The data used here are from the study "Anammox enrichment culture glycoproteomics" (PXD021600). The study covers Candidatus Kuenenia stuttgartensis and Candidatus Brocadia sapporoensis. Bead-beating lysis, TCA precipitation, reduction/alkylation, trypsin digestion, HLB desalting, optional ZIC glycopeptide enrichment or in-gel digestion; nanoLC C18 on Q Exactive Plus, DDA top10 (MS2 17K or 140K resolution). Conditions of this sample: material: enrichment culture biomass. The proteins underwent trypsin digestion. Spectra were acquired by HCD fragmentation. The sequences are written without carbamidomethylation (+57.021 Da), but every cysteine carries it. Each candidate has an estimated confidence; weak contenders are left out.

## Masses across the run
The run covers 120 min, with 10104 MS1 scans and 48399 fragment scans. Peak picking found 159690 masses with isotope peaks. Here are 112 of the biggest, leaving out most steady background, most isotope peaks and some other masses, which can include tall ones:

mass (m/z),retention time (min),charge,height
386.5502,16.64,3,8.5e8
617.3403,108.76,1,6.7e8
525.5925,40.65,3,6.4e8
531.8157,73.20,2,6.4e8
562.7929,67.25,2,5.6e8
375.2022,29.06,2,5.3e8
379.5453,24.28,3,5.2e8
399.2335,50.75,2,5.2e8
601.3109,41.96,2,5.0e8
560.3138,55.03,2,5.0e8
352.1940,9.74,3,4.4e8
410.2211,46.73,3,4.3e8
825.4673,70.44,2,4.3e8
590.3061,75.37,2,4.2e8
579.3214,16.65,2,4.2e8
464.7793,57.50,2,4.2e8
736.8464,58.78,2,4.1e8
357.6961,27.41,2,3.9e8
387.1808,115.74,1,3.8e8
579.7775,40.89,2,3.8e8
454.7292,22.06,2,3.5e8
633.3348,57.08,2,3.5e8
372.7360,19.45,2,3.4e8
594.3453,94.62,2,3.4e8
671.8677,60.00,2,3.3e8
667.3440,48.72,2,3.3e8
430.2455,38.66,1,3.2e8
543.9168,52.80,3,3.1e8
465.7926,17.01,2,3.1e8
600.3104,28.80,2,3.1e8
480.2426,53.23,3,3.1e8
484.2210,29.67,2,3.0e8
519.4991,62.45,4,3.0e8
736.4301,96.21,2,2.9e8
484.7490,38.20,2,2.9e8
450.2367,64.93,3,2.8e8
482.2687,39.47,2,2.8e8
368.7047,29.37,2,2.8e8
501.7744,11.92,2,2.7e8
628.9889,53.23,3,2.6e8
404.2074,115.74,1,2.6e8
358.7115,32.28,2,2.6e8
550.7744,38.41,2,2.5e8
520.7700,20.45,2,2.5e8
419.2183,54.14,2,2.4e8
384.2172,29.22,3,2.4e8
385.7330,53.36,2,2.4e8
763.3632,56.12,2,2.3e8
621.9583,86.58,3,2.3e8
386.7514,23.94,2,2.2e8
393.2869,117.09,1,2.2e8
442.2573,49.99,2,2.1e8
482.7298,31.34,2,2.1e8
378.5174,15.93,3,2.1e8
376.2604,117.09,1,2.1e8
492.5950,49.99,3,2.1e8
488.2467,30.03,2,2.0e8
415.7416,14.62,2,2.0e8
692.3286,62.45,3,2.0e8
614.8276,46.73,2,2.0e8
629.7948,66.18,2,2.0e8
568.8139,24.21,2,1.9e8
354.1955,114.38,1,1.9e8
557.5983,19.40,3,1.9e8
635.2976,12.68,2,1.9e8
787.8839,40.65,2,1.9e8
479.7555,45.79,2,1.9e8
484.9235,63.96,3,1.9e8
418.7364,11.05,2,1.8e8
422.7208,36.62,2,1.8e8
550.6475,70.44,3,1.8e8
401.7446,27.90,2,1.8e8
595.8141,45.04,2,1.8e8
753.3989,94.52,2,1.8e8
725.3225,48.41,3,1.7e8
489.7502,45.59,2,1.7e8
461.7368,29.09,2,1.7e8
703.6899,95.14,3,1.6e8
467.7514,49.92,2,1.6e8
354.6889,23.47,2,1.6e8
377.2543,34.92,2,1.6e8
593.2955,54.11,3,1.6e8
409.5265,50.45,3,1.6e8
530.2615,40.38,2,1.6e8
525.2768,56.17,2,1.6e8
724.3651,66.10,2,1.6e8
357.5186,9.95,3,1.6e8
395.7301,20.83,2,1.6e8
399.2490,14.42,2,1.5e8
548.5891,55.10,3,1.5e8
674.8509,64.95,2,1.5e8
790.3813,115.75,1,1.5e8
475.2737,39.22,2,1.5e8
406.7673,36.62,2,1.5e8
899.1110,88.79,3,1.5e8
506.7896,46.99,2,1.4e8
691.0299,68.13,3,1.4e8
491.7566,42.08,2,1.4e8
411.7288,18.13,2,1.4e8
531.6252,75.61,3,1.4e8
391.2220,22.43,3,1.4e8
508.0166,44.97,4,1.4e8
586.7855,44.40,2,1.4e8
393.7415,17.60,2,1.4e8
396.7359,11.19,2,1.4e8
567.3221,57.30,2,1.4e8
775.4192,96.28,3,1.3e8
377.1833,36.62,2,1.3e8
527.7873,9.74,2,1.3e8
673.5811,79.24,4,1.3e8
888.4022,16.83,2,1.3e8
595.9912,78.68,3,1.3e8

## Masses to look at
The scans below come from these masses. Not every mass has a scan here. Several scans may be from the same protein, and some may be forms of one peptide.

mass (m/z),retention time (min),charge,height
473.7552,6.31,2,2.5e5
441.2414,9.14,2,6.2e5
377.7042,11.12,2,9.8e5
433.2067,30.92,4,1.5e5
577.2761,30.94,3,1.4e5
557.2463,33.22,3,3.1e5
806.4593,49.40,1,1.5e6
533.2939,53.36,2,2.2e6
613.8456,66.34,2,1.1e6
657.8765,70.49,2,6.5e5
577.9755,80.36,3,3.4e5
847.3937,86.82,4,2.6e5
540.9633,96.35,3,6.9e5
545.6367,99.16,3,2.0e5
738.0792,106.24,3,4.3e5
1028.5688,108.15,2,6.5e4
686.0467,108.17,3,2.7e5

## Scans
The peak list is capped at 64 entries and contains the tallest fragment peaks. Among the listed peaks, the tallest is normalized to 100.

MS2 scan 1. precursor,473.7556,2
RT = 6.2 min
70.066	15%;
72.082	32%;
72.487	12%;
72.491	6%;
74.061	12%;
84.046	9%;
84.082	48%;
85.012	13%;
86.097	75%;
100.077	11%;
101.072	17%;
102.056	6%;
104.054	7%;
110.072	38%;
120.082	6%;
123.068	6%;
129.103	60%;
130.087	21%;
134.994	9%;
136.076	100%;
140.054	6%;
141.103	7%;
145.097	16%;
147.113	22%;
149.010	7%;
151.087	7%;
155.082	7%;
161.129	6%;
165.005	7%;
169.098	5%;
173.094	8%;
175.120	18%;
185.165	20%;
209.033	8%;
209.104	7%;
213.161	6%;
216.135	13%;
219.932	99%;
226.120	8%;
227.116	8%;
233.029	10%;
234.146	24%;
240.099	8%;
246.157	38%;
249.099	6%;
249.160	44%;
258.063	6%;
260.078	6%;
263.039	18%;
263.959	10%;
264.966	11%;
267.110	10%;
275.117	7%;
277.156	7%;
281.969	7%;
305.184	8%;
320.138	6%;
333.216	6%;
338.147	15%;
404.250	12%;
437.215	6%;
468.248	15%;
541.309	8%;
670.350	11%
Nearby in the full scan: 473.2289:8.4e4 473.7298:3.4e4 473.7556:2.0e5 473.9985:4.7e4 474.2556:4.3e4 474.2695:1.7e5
Peak identities: 147.113 -> y1 +K; 234.146 -> y2 +S; 333.216 -> y3 +V; 404.250 -> y4 +A; 541.309 -> y5 +H; 670.350 -> y6 +E; 277.156 -> b2 +YI; 129.103 -> y1-18; 130.087 -> y1-17; 216.135 -> y2-18; 249.160 -> a2; 320.138 -> int. EHA-18; 338.147 -> int. EHA; 437.215 -> int. EHAV; 72.082 -> V immonium; 84.046 -> E-18 immonium; 84.082 -> K-17 immonium; 86.097 -> L/I immonium; 102.056 -> E immonium; 110.072 -> H immonium; 136.076 -> Y immonium
Call: YIEHAVSK
Confidence in the match: 99%
Source protein: Malto-oligosyltrehalose synthase (treY, Q1Q1C4, Kuenenia stuttgartiensis)

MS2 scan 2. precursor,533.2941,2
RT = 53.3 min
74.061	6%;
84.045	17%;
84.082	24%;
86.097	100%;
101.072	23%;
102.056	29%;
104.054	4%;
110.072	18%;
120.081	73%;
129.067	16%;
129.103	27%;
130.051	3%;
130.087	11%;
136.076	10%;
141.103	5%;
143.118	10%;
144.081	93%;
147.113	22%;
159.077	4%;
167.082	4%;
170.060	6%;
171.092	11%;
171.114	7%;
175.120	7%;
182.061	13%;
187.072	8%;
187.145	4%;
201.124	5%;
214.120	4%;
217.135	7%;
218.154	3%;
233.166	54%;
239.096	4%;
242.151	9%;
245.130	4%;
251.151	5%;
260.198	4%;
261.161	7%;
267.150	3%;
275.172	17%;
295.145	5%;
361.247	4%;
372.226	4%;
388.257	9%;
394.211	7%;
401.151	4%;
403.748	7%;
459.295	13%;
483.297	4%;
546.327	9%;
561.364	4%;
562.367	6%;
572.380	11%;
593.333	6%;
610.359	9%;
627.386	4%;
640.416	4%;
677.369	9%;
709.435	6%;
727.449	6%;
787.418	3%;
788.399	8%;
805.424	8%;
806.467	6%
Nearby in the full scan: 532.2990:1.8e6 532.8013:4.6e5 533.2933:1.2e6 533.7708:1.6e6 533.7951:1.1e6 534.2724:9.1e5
Peak identities: 147.113 -> y1 +K; 218.154 -> y2 +A; 275.172 -> y3 +G; 388.257 -> y4 +L; 459.295 -> y5 +A; 546.327 -> y6 +S; 677.369 -> y7 +M; 805.424 -> y8 +Q; 261.161 -> b2 +FI; 129.103 -> y1-18; 130.087 -> y1-17; 201.124 -> y2-17; 787.418 -> y8-18; 788.399 -> y8-17; 394.211 -> y8-18(2+); 233.166 -> a2; 129.067 -> int. GA; 143.118 -> int. LG-28; 159.077 -> int. SA; 171.114 -> int. LG; 242.151 -> int. IQ; 84.045 -> Q-17 immonium; 84.082 -> K-17 immonium; 86.097 -> L/I immonium; 101.072 -> Q immonium; 104.054 -> M immonium; 120.081 -> F immonium
Call: FIQMSALGAK
Confidence in the match: 99%
Source protein: Putative dehydratase OleE (oleE, Q1PXS0, Kuenenia stuttgartiensis)

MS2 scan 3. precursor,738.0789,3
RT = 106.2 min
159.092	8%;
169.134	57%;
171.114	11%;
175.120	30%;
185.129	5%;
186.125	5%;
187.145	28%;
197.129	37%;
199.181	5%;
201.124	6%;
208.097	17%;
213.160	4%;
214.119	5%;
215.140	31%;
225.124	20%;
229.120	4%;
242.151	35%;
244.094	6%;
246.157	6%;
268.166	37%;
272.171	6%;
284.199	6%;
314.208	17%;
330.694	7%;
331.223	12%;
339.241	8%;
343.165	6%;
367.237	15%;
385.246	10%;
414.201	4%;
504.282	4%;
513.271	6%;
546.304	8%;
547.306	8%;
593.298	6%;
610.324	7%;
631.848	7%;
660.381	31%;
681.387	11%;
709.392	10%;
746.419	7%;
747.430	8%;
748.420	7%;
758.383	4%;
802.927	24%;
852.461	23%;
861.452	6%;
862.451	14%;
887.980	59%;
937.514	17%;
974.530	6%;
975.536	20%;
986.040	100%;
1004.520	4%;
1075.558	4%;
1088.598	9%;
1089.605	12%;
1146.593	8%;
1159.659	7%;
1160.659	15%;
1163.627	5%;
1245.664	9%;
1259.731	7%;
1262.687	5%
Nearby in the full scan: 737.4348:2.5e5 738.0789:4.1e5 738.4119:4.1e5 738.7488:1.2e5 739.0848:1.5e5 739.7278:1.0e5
Peak identities: 175.120 -> y1 +R; 331.223 -> y2 +R; 660.381 -> y5 +SIE; 330.694 -> y5(2+); 1163.627 -> y10; 1262.687 -> y11 +V; 631.848 -> y11(2+); 681.387 -> y12(2+) +V; 802.927 -> y14(2+) +EN; 852.461 -> y15(2+) +V; 887.980 -> y16(2+) +A; 937.514 -> y17(2+) +V; 986.040 -> y18(2+) +P; 242.151 -> b2 +LQ; 758.383 -> y6-17; 1004.520 -> y8-17; 1075.558 -> y9-17; 1146.593 -> y10-17; 1245.664 -> y11-17; 225.124 -> b2-17; 169.134 -> int. PV-28; 171.114 -> int. VA; 186.125 -> int. NV-28; 197.129 -> int. PV; 201.124 -> int. SI; 214.119 -> int. NV; 229.120 -> int. VE; 244.094 -> int. EN; 268.166 -> int. PVA; 343.165 -> int. VEN; 367.237 -> int. PVAV; 414.201 -> int. AVEN; 610.324 -> int. PVAVEN
Call: LQPVAVENVVAAFVDSIERR
Confidence in the match: 99%
Source protein: Putative dehydratase OleE (oleE, Q1PXS0, Kuenenia stuttgartiensis)

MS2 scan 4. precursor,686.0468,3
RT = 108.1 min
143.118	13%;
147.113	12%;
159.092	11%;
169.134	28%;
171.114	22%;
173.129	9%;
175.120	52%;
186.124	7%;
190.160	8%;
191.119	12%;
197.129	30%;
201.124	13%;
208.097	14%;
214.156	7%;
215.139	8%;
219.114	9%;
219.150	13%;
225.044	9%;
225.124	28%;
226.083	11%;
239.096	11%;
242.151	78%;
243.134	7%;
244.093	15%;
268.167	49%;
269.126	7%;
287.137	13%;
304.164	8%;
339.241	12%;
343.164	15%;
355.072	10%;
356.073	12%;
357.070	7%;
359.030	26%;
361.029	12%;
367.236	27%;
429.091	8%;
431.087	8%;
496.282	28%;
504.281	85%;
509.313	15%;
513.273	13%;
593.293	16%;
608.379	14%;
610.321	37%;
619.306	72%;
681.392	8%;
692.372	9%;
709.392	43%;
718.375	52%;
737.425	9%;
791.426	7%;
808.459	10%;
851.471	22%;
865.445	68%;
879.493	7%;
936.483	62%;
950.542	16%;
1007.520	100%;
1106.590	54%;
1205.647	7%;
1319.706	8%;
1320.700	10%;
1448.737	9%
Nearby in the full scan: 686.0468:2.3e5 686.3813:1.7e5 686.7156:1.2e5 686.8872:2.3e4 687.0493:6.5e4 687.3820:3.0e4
Compared with scan 3, the neutral mass is about 156.10 Da lighter. Recurring here: scan 3's b2 and y1. Shifted by that mass: that scan's y5 to 504.281 (y4 here), y10 to 1007.520 (y9 here), y11 to 1106.590 (y10 here).
Peak identities: 175.120 -> y1 +R; 304.164 -> y2 +E; 504.281 -> y4 +SI; 619.306 -> y5 +D; 718.375 -> y6 +V; 865.445 -> y7 +F; 936.483 -> y8 +A; 1007.520 -> y9 +A; 1106.590 -> y10 +V; 1205.647 -> y11 +V; 1319.706 -> y12 +N; 1448.737 -> y13 +E; 242.151 -> b2 +LQ; 509.313 -> b5 +PVA; 608.379 -> b6 +V; 737.425 -> b7 +E; 851.471 -> b8 +N; 950.542 -> b9 +V; 287.137 -> y2-17; 225.124 -> b2-17; 214.156 -> a2; 143.118 -> int. VA-28; 169.134 -> int. PV-28; 171.114 -> int. VA; 173.129 -> int. SI-28; 191.119 -> int. AF-28; 197.129 -> int. PV; 201.124 -> int. SI; 215.139 -> int. IE-28; 219.114 -> int. AF; 226.083 -> int. EN-18; 243.134 -> int. IE; 244.093 -> int. EN; 268.167 -> int. PVA; 343.164 -> int. VEN; 367.236 -> int. PVAV; 496.282 -> int. PVAVE; 610.321 -> int. PVAVEN; 1320.700 -> y12+i
Call: LQPVAVENVVAAFVDSIER
Confidence in the match: 99%
Source protein: Putative dehydratase OleE (oleE, Q1PXS0, Kuenenia stuttgartiensis)

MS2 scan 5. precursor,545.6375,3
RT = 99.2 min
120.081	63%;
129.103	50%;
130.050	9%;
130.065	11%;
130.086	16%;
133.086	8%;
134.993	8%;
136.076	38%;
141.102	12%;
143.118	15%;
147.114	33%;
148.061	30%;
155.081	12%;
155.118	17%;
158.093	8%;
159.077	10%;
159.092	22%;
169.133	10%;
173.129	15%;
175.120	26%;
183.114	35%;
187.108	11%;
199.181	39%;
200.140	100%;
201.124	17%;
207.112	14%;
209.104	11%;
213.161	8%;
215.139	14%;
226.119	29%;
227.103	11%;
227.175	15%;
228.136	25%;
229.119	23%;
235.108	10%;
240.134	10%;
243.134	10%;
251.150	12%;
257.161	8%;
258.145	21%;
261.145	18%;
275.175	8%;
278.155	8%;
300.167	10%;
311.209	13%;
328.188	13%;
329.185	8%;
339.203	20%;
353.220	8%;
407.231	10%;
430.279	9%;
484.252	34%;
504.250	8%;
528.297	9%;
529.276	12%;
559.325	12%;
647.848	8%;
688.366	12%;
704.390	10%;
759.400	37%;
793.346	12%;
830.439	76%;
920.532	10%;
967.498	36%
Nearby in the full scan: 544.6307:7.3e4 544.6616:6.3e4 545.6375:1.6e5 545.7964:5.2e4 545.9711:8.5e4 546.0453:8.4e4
Peak identities: 175.120 -> y1 +R; 559.325 -> y4 +E(+14.02)IQ; 688.366 -> y5 +E; 759.400 -> y6 +A; 830.439 -> y7 +A; 967.498 -> y8 +H; 484.252 -> y8(2+); 647.848 -> y11(2+) +DVL; 704.390 -> y12(2+) +I; 228.136 -> b2 +NL; 158.093 -> y1-17; 200.140 -> a2; 328.188 -> int. IDV
Call: NLIDVLHAAEE(+14.02)IQR
Confidence in the match: 30%
Runners-up: NLIDVLHAAEEIQR(+14.02) - 10%; something unlisted - 60%
The fragments leave the site open.
Source protein: DUF86 domain-containing protein (KsCSTR_09240, Q1PZ21, Kuenenia stuttgartiensis), if the peptide is right

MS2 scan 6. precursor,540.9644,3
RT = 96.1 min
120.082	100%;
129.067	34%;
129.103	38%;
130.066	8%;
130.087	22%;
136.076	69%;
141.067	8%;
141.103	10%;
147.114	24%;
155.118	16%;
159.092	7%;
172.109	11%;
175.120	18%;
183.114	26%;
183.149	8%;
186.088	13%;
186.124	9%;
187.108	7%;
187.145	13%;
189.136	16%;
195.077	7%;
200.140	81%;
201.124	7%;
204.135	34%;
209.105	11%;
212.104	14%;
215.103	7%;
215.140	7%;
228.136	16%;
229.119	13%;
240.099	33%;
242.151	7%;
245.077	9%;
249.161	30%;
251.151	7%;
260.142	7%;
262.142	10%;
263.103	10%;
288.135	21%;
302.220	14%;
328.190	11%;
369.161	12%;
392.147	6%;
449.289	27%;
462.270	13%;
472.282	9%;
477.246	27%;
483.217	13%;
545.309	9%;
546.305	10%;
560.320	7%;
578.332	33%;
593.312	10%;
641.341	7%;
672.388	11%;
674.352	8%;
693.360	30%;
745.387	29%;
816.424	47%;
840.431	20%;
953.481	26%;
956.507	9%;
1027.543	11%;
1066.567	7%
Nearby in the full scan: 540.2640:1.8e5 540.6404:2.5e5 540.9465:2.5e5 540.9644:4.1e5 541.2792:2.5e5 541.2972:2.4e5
Peak identities: 175.120 -> y1 +R; 545.309 -> y4 +EIQ; 674.352 -> y5 +E; 745.387 -> y6 +A; 816.424 -> y7 +A; 953.481 -> y8 +H; 477.246 -> y8(2+); 1066.567 -> y9 +L; 228.136 -> b2 +NL; 200.140 -> a2; 328.190 -> int. IDV
Call: NLIDVLHAAEEIQR
Confidence in the match: 99%
Source protein: DUF86 domain-containing protein (KsCSTR_09240, Q1PZ21, Kuenenia stuttgartiensis)

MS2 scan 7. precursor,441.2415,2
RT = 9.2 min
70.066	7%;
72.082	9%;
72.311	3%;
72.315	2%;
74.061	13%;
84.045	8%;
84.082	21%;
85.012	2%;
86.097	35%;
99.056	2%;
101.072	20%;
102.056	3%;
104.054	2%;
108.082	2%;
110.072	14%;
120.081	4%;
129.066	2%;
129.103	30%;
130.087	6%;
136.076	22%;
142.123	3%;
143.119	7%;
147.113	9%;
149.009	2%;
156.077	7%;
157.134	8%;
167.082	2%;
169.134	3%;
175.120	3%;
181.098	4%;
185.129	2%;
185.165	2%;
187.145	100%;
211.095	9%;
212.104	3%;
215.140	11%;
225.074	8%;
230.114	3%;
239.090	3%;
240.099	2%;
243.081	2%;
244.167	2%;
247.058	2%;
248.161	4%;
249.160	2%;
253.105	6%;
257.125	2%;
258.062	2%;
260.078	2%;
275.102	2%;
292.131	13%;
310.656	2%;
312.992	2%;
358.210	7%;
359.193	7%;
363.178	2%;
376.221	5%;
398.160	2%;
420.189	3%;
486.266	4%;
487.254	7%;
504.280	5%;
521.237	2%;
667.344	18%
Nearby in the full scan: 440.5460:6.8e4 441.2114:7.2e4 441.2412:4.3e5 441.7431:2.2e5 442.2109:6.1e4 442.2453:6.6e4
Peak identities: 147.113 -> y1 +K; 248.161 -> y2 +T; 376.221 -> y3 +Q; 504.280 -> y4 +Q; 667.344 -> y5 +Y; 215.140 -> b2 +TL; 129.103 -> y1-18; 130.087 -> y1-17; 358.210 -> y3-18; 359.193 -> y3-17; 486.266 -> y4-18; 487.254 -> y4-17; 74.061 -> a1; 187.145 -> a2; 212.104 -> int. QT-18; 230.114 -> int. QT; 257.125 -> int. QQ; 292.131 -> int. YQ; 420.189 -> int. YQQ; 521.237 -> int. YQQT; 84.045 -> Q-17 immonium; 84.082 -> K-17 immonium; 86.097 -> L/I immonium; 101.072 -> Q immonium; 136.076 -> Y immonium
Call: TLYQQTK
Confidence in the match: 99%
Source protein: Putative dehydratase OleE (oleE, Q1PXS0, Kuenenia stuttgartiensis)

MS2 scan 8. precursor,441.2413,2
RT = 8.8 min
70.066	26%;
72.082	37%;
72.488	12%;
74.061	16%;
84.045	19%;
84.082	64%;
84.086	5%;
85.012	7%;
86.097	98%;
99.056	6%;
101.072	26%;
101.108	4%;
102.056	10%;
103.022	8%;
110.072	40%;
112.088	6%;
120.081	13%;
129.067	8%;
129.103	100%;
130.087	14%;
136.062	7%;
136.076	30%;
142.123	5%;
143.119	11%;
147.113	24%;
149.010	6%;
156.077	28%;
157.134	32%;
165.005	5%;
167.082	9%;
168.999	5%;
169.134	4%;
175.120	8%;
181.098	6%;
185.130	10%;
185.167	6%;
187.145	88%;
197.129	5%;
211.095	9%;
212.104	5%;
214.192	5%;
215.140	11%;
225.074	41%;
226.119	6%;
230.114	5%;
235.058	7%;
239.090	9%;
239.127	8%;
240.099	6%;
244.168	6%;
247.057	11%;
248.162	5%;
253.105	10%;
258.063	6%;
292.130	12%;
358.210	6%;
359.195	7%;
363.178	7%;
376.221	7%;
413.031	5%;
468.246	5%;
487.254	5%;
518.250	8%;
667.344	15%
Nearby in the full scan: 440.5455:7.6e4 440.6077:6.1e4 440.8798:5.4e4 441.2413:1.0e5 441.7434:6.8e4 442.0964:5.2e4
Same precursor as scan 7 and at about the same time. Recurring here: that scan's b2, y1, y2, y3 and y5.
Peak identities: 147.113 -> y1 +K; 248.162 -> y2 +T; 376.221 -> y3 +Q; 667.344 -> y5 +YQ; 215.140 -> b2 +TL; 129.103 -> y1-18; 130.087 -> y1-17; 358.210 -> y3-18; 359.195 -> y3-17; 487.254 -> y4-17; 197.129 -> b2-18; 74.061 -> a1; 187.145 -> a2; 84.045 -> Q-17 immonium; 84.082 -> K-17 immonium; 86.097 -> L/I immonium; 101.072 -> Q immonium; 101.108 -> K immonium; 136.076 -> Y immonium
Call: TLYQQTK
Confidence in the match: 95%
Source protein: Putative dehydratase OleE (oleE, Q1PXS0, Kuenenia stuttgartiensis)

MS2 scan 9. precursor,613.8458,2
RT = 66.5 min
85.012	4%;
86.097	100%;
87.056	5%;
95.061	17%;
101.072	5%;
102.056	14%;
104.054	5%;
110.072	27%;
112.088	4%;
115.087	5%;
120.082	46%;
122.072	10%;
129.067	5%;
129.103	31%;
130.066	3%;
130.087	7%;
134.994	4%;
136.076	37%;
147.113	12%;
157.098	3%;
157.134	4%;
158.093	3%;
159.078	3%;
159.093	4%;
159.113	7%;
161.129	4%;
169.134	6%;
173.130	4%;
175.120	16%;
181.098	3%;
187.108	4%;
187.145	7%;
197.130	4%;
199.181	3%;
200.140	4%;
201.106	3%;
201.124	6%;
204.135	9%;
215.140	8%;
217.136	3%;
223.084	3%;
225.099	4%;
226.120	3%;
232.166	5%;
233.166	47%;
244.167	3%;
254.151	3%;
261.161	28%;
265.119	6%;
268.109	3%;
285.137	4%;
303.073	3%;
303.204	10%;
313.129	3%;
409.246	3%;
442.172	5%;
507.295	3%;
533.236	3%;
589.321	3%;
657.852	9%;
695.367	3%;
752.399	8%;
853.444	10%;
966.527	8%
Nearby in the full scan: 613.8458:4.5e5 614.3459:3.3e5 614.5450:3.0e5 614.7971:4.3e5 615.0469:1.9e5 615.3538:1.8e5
Peak identities: 147.113 -> y1 +K; 204.135 -> y2 +G; 303.204 -> y3 +V; 507.295 -> y5 +GF; 752.399 -> y8 +GST; 853.444 -> y9 +T; 966.527 -> y10 +L; 261.161 -> b2 +IF; 129.103 -> y1-18; 130.087 -> y1-17; 187.108 -> y2-17; 233.166 -> a2; 157.098 -> int. VG; 159.078 -> int. TG; 187.145 -> int. LT-28; 197.130 -> int. LT-18; 215.140 -> int. LT; 86.097 -> L/I immonium; 120.082 -> F immonium
Call: IFLTGSTGFVGK
Confidence in the match: 99%
Source protein: Putative dehydratase OleE (oleE, Q1PXS0, Kuenenia stuttgartiensis)

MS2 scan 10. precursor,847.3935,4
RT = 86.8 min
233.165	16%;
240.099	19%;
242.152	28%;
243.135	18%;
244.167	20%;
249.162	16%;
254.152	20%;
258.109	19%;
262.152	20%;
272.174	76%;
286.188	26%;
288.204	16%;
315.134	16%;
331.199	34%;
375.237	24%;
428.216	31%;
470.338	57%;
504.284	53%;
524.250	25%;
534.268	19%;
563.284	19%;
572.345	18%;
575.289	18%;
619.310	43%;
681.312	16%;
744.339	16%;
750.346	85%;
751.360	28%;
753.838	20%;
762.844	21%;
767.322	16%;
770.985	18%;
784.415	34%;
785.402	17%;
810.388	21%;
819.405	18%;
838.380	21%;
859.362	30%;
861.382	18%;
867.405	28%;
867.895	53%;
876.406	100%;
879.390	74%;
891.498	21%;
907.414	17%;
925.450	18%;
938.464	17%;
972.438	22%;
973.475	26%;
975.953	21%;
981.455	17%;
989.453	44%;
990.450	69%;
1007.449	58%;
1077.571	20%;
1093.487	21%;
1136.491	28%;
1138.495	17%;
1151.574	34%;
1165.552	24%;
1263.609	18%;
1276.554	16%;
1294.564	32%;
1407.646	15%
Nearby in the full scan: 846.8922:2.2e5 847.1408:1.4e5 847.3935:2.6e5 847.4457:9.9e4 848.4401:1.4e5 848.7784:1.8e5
Peak identities: 262.152 -> y2 +SR; 375.237 -> y3 +L; 504.284 -> y4 +E; 619.310 -> y5 +D; 750.346 -> y6 +M; 879.390 -> y7 +E; 1007.449 -> y8 +Q; 1136.491 -> y9 +E; 1294.564 -> y11 +GT; 1407.646 -> y12 +I; 1263.609 -> y22(2+); 524.250 -> b5; 744.339 -> b7 +GY; 859.362 -> b8 +D; 972.438 -> b9 +I; 762.844 -> b14(2+); 876.406 -> b16(2+) +LN; 989.453 -> b18(2+) +PE; 861.382 -> y7-18; 1276.554 -> y11-18; 753.838 -> b14-18(2+); 810.388 -> b15-18(2+); 867.405 -> b16-18(2+); 867.895 -> b16-17(2+); 240.099 -> int. EQ-18; 243.135 -> int. EI; 258.109 -> int. EQ
Call: EGSLHGYDIVDNHSLNPEIGTEQEMDELSR selected as M+2
Confidence in the match: 99%
Source protein: Malto-oligosyltrehalose synthase (treY, Q1Q1C4, Kuenenia stuttgartiensis)

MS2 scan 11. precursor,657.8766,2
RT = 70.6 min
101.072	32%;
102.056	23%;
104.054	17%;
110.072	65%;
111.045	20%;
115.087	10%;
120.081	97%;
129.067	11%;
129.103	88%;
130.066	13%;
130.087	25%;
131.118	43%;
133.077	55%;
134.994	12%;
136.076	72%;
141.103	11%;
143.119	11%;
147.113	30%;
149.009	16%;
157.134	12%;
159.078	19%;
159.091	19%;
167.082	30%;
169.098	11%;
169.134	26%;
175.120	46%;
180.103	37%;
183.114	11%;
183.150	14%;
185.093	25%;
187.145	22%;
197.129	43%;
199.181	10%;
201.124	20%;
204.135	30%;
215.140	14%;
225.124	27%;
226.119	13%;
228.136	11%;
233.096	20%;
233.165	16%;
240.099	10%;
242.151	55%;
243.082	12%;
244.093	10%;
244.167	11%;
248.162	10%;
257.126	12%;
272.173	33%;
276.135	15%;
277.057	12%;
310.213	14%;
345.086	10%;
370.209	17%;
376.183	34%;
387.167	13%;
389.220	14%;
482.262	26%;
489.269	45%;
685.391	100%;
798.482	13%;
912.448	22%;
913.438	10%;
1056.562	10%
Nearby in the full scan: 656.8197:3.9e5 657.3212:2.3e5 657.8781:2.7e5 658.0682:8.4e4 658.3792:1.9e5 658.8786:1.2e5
Peak identities: 147.113 -> y1 +K; 204.135 -> y2 +G; 376.183 -> y4 +GD; 489.269 -> y5 +I; 685.391 -> y7 +PV; 798.482 -> y8 +I; 242.151 -> b2 +IQ; 370.209 -> b3 +Q; 129.103 -> y1-18; 130.087 -> y1-17; 225.124 -> b2-17; 310.213 -> int. IPV; 389.220 -> int. QFI; 482.262 -> int. PVIGD; 101.072 -> Q immonium; 120.081 -> F immonium
Call: IQQFIPVIGDGK
Confidence in the match: 99%
Source protein: Putative dehydratase OleE (oleE, Q1PXS0, Kuenenia stuttgartiensis)

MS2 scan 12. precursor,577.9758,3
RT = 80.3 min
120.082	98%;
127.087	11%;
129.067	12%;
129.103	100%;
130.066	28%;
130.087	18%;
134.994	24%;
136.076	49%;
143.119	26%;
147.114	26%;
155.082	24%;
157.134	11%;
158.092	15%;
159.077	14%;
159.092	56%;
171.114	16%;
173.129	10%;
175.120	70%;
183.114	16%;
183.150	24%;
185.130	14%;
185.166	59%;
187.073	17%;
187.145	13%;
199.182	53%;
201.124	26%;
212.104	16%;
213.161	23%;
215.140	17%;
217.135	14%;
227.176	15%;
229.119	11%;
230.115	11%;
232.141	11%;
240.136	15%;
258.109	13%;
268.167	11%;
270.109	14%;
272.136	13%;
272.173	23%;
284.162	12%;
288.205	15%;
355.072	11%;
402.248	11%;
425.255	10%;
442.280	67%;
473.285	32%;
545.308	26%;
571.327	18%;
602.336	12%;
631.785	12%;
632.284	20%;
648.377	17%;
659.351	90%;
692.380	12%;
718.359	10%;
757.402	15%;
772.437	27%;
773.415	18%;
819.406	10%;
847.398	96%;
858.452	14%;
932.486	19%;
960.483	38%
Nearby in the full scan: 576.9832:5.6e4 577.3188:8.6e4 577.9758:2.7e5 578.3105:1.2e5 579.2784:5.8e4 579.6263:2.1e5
Peak identities: 175.120 -> y1 +R; 402.248 -> y3 +LN; 473.285 -> y4 +A; 659.351 -> y6 +GE; 772.437 -> y7 +I; 171.114 -> b2 +AV; 718.359 -> b6; 847.398 -> b7 +E; 960.483 -> b8 +I; 158.092 -> y1-17; 272.136 -> y2-17; 143.119 -> a2; 819.406 -> a7; 932.486 -> a8; 258.109 -> int. GEA; 120.082 -> F immonium
Call: AVERDFEIIGEALNR
Confidence in the match: 99%
Source protein: DUF86 domain-containing protein (KsCSTR_09240, Q1PZ21, Kuenenia stuttgartiensis)
Looks chimeric with: VISTIQTGATWEPLGR/3 at m/z 576.98, with 213.161 -> b2; 232.141 -> y2; 442.280 -> y4; 571.327 -> y5; 757.402 -> y6; 858.452 -> y7

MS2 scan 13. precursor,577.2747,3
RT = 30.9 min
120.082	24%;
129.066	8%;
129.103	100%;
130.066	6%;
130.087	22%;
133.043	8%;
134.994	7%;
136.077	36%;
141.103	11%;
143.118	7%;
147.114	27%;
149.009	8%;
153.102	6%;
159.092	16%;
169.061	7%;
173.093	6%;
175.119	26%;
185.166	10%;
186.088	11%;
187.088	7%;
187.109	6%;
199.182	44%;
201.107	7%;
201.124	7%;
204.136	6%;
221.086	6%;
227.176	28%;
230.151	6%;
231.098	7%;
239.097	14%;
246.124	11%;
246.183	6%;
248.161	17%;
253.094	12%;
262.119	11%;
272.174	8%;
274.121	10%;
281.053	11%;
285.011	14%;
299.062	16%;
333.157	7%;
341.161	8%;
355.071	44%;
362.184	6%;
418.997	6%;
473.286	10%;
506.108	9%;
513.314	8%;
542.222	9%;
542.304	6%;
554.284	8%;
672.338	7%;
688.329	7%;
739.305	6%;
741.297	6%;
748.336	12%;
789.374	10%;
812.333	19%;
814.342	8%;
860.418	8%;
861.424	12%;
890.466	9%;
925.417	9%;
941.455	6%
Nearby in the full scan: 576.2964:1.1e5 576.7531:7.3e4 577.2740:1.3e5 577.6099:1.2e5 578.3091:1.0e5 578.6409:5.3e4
Peak identities: 147.114 -> y1 +K; 248.161 -> y2 +T; 688.329 -> y6; 789.374 -> y7 +T; 860.418 -> y8 +A; 274.121 -> b2 +SW; 129.103 -> y1-18; 130.087 -> y1-17; 230.151 -> y2-18; 173.093 -> y3-18(2+); 739.305 -> b6-18; 246.124 -> a2; 159.092 -> W immonium
Call: SWQHSMLATSTHDTK
Confidence in the match: 90%
Source protein: Malto-oligosyltrehalose synthase (treY, Q1Q1C4, Kuenenia stuttgartiensis)

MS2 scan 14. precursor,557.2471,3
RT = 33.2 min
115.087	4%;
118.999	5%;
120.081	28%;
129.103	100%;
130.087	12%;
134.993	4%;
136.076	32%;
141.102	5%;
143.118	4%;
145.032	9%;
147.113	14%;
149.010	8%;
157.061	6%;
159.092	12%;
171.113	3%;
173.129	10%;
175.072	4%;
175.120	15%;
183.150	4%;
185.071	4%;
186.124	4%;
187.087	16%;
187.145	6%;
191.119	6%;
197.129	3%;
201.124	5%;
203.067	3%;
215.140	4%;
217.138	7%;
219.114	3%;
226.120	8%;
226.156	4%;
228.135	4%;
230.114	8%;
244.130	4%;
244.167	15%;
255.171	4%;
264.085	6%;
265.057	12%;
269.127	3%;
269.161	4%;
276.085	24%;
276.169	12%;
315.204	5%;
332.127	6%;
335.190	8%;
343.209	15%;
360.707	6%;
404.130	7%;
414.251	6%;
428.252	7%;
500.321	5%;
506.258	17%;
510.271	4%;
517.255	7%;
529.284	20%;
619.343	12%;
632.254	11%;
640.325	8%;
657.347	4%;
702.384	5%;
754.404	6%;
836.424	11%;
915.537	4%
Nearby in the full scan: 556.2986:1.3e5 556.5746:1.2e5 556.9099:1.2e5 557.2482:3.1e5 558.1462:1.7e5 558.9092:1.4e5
Peak identities: none made
Call: not identified

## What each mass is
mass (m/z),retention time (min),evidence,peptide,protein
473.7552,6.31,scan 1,YIEHAVSK,treY
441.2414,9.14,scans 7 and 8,TLYQQTK,oleE
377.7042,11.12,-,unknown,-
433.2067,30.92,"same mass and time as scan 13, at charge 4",SWQHSMLATSTHDTK,treY
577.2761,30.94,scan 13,SWQHSMLATSTHDTK,treY
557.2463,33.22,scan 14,unknown,-
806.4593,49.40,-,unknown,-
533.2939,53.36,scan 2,FIQMSALGAK,oleE
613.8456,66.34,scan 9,IFLTGSTGFVGK,oleE
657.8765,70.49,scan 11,IQQFIPVIGDGK,oleE
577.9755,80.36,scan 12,AVERDFEIIGEALNR,DUF86 domain-containing protein (Q1PZ21)
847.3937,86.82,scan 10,EGSLHGYDIVDNHSLNPEIGTEQEMDELSR selected as M+2,treY
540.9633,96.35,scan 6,NLIDVLHAAEEIQR,DUF86 domain-containing protein (Q1PZ21)
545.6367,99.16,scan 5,NLIDVLHAAEE(+14.02)IQR (only a guess),"DUF86 domain-containing protein (Q1PZ21), if the peptide is right"
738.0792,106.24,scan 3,LQPVAVENVVAAFVDSIERR,oleE
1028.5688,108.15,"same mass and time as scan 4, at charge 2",LQPVAVENVVAAFVDSIER,oleE
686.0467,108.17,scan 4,LQPVAVENVVAAFVDSIER,oleE

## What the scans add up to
- Scans 1, 10 and 13: 3 peptides of Malto-oligosyltrehalose synthase (treY, Q1Q1C4, Kuenenia stuttgartiensis). These scans cover residues 54-83, 543-550 and 646-660 of its 1000 residues.
- Scans 2, 3, 4, 7, 8, 9 and 11: 6 peptides of Putative dehydratase OleE (oleE, Q1PXS0, Kuenenia stuttgartiensis). These scans cover residues 3-14, 109-118, 123-129, 168-179 and 182-201 of its 297 residues.
- Scans 6 and 12: 2 peptides of DUF86 domain-containing protein (KsCSTR_09240, Q1PZ21, Kuenenia stuttgartiensis). These scans cover residues 8-21 and 40-54 of its 112 residues. Scan 5 may belong here too.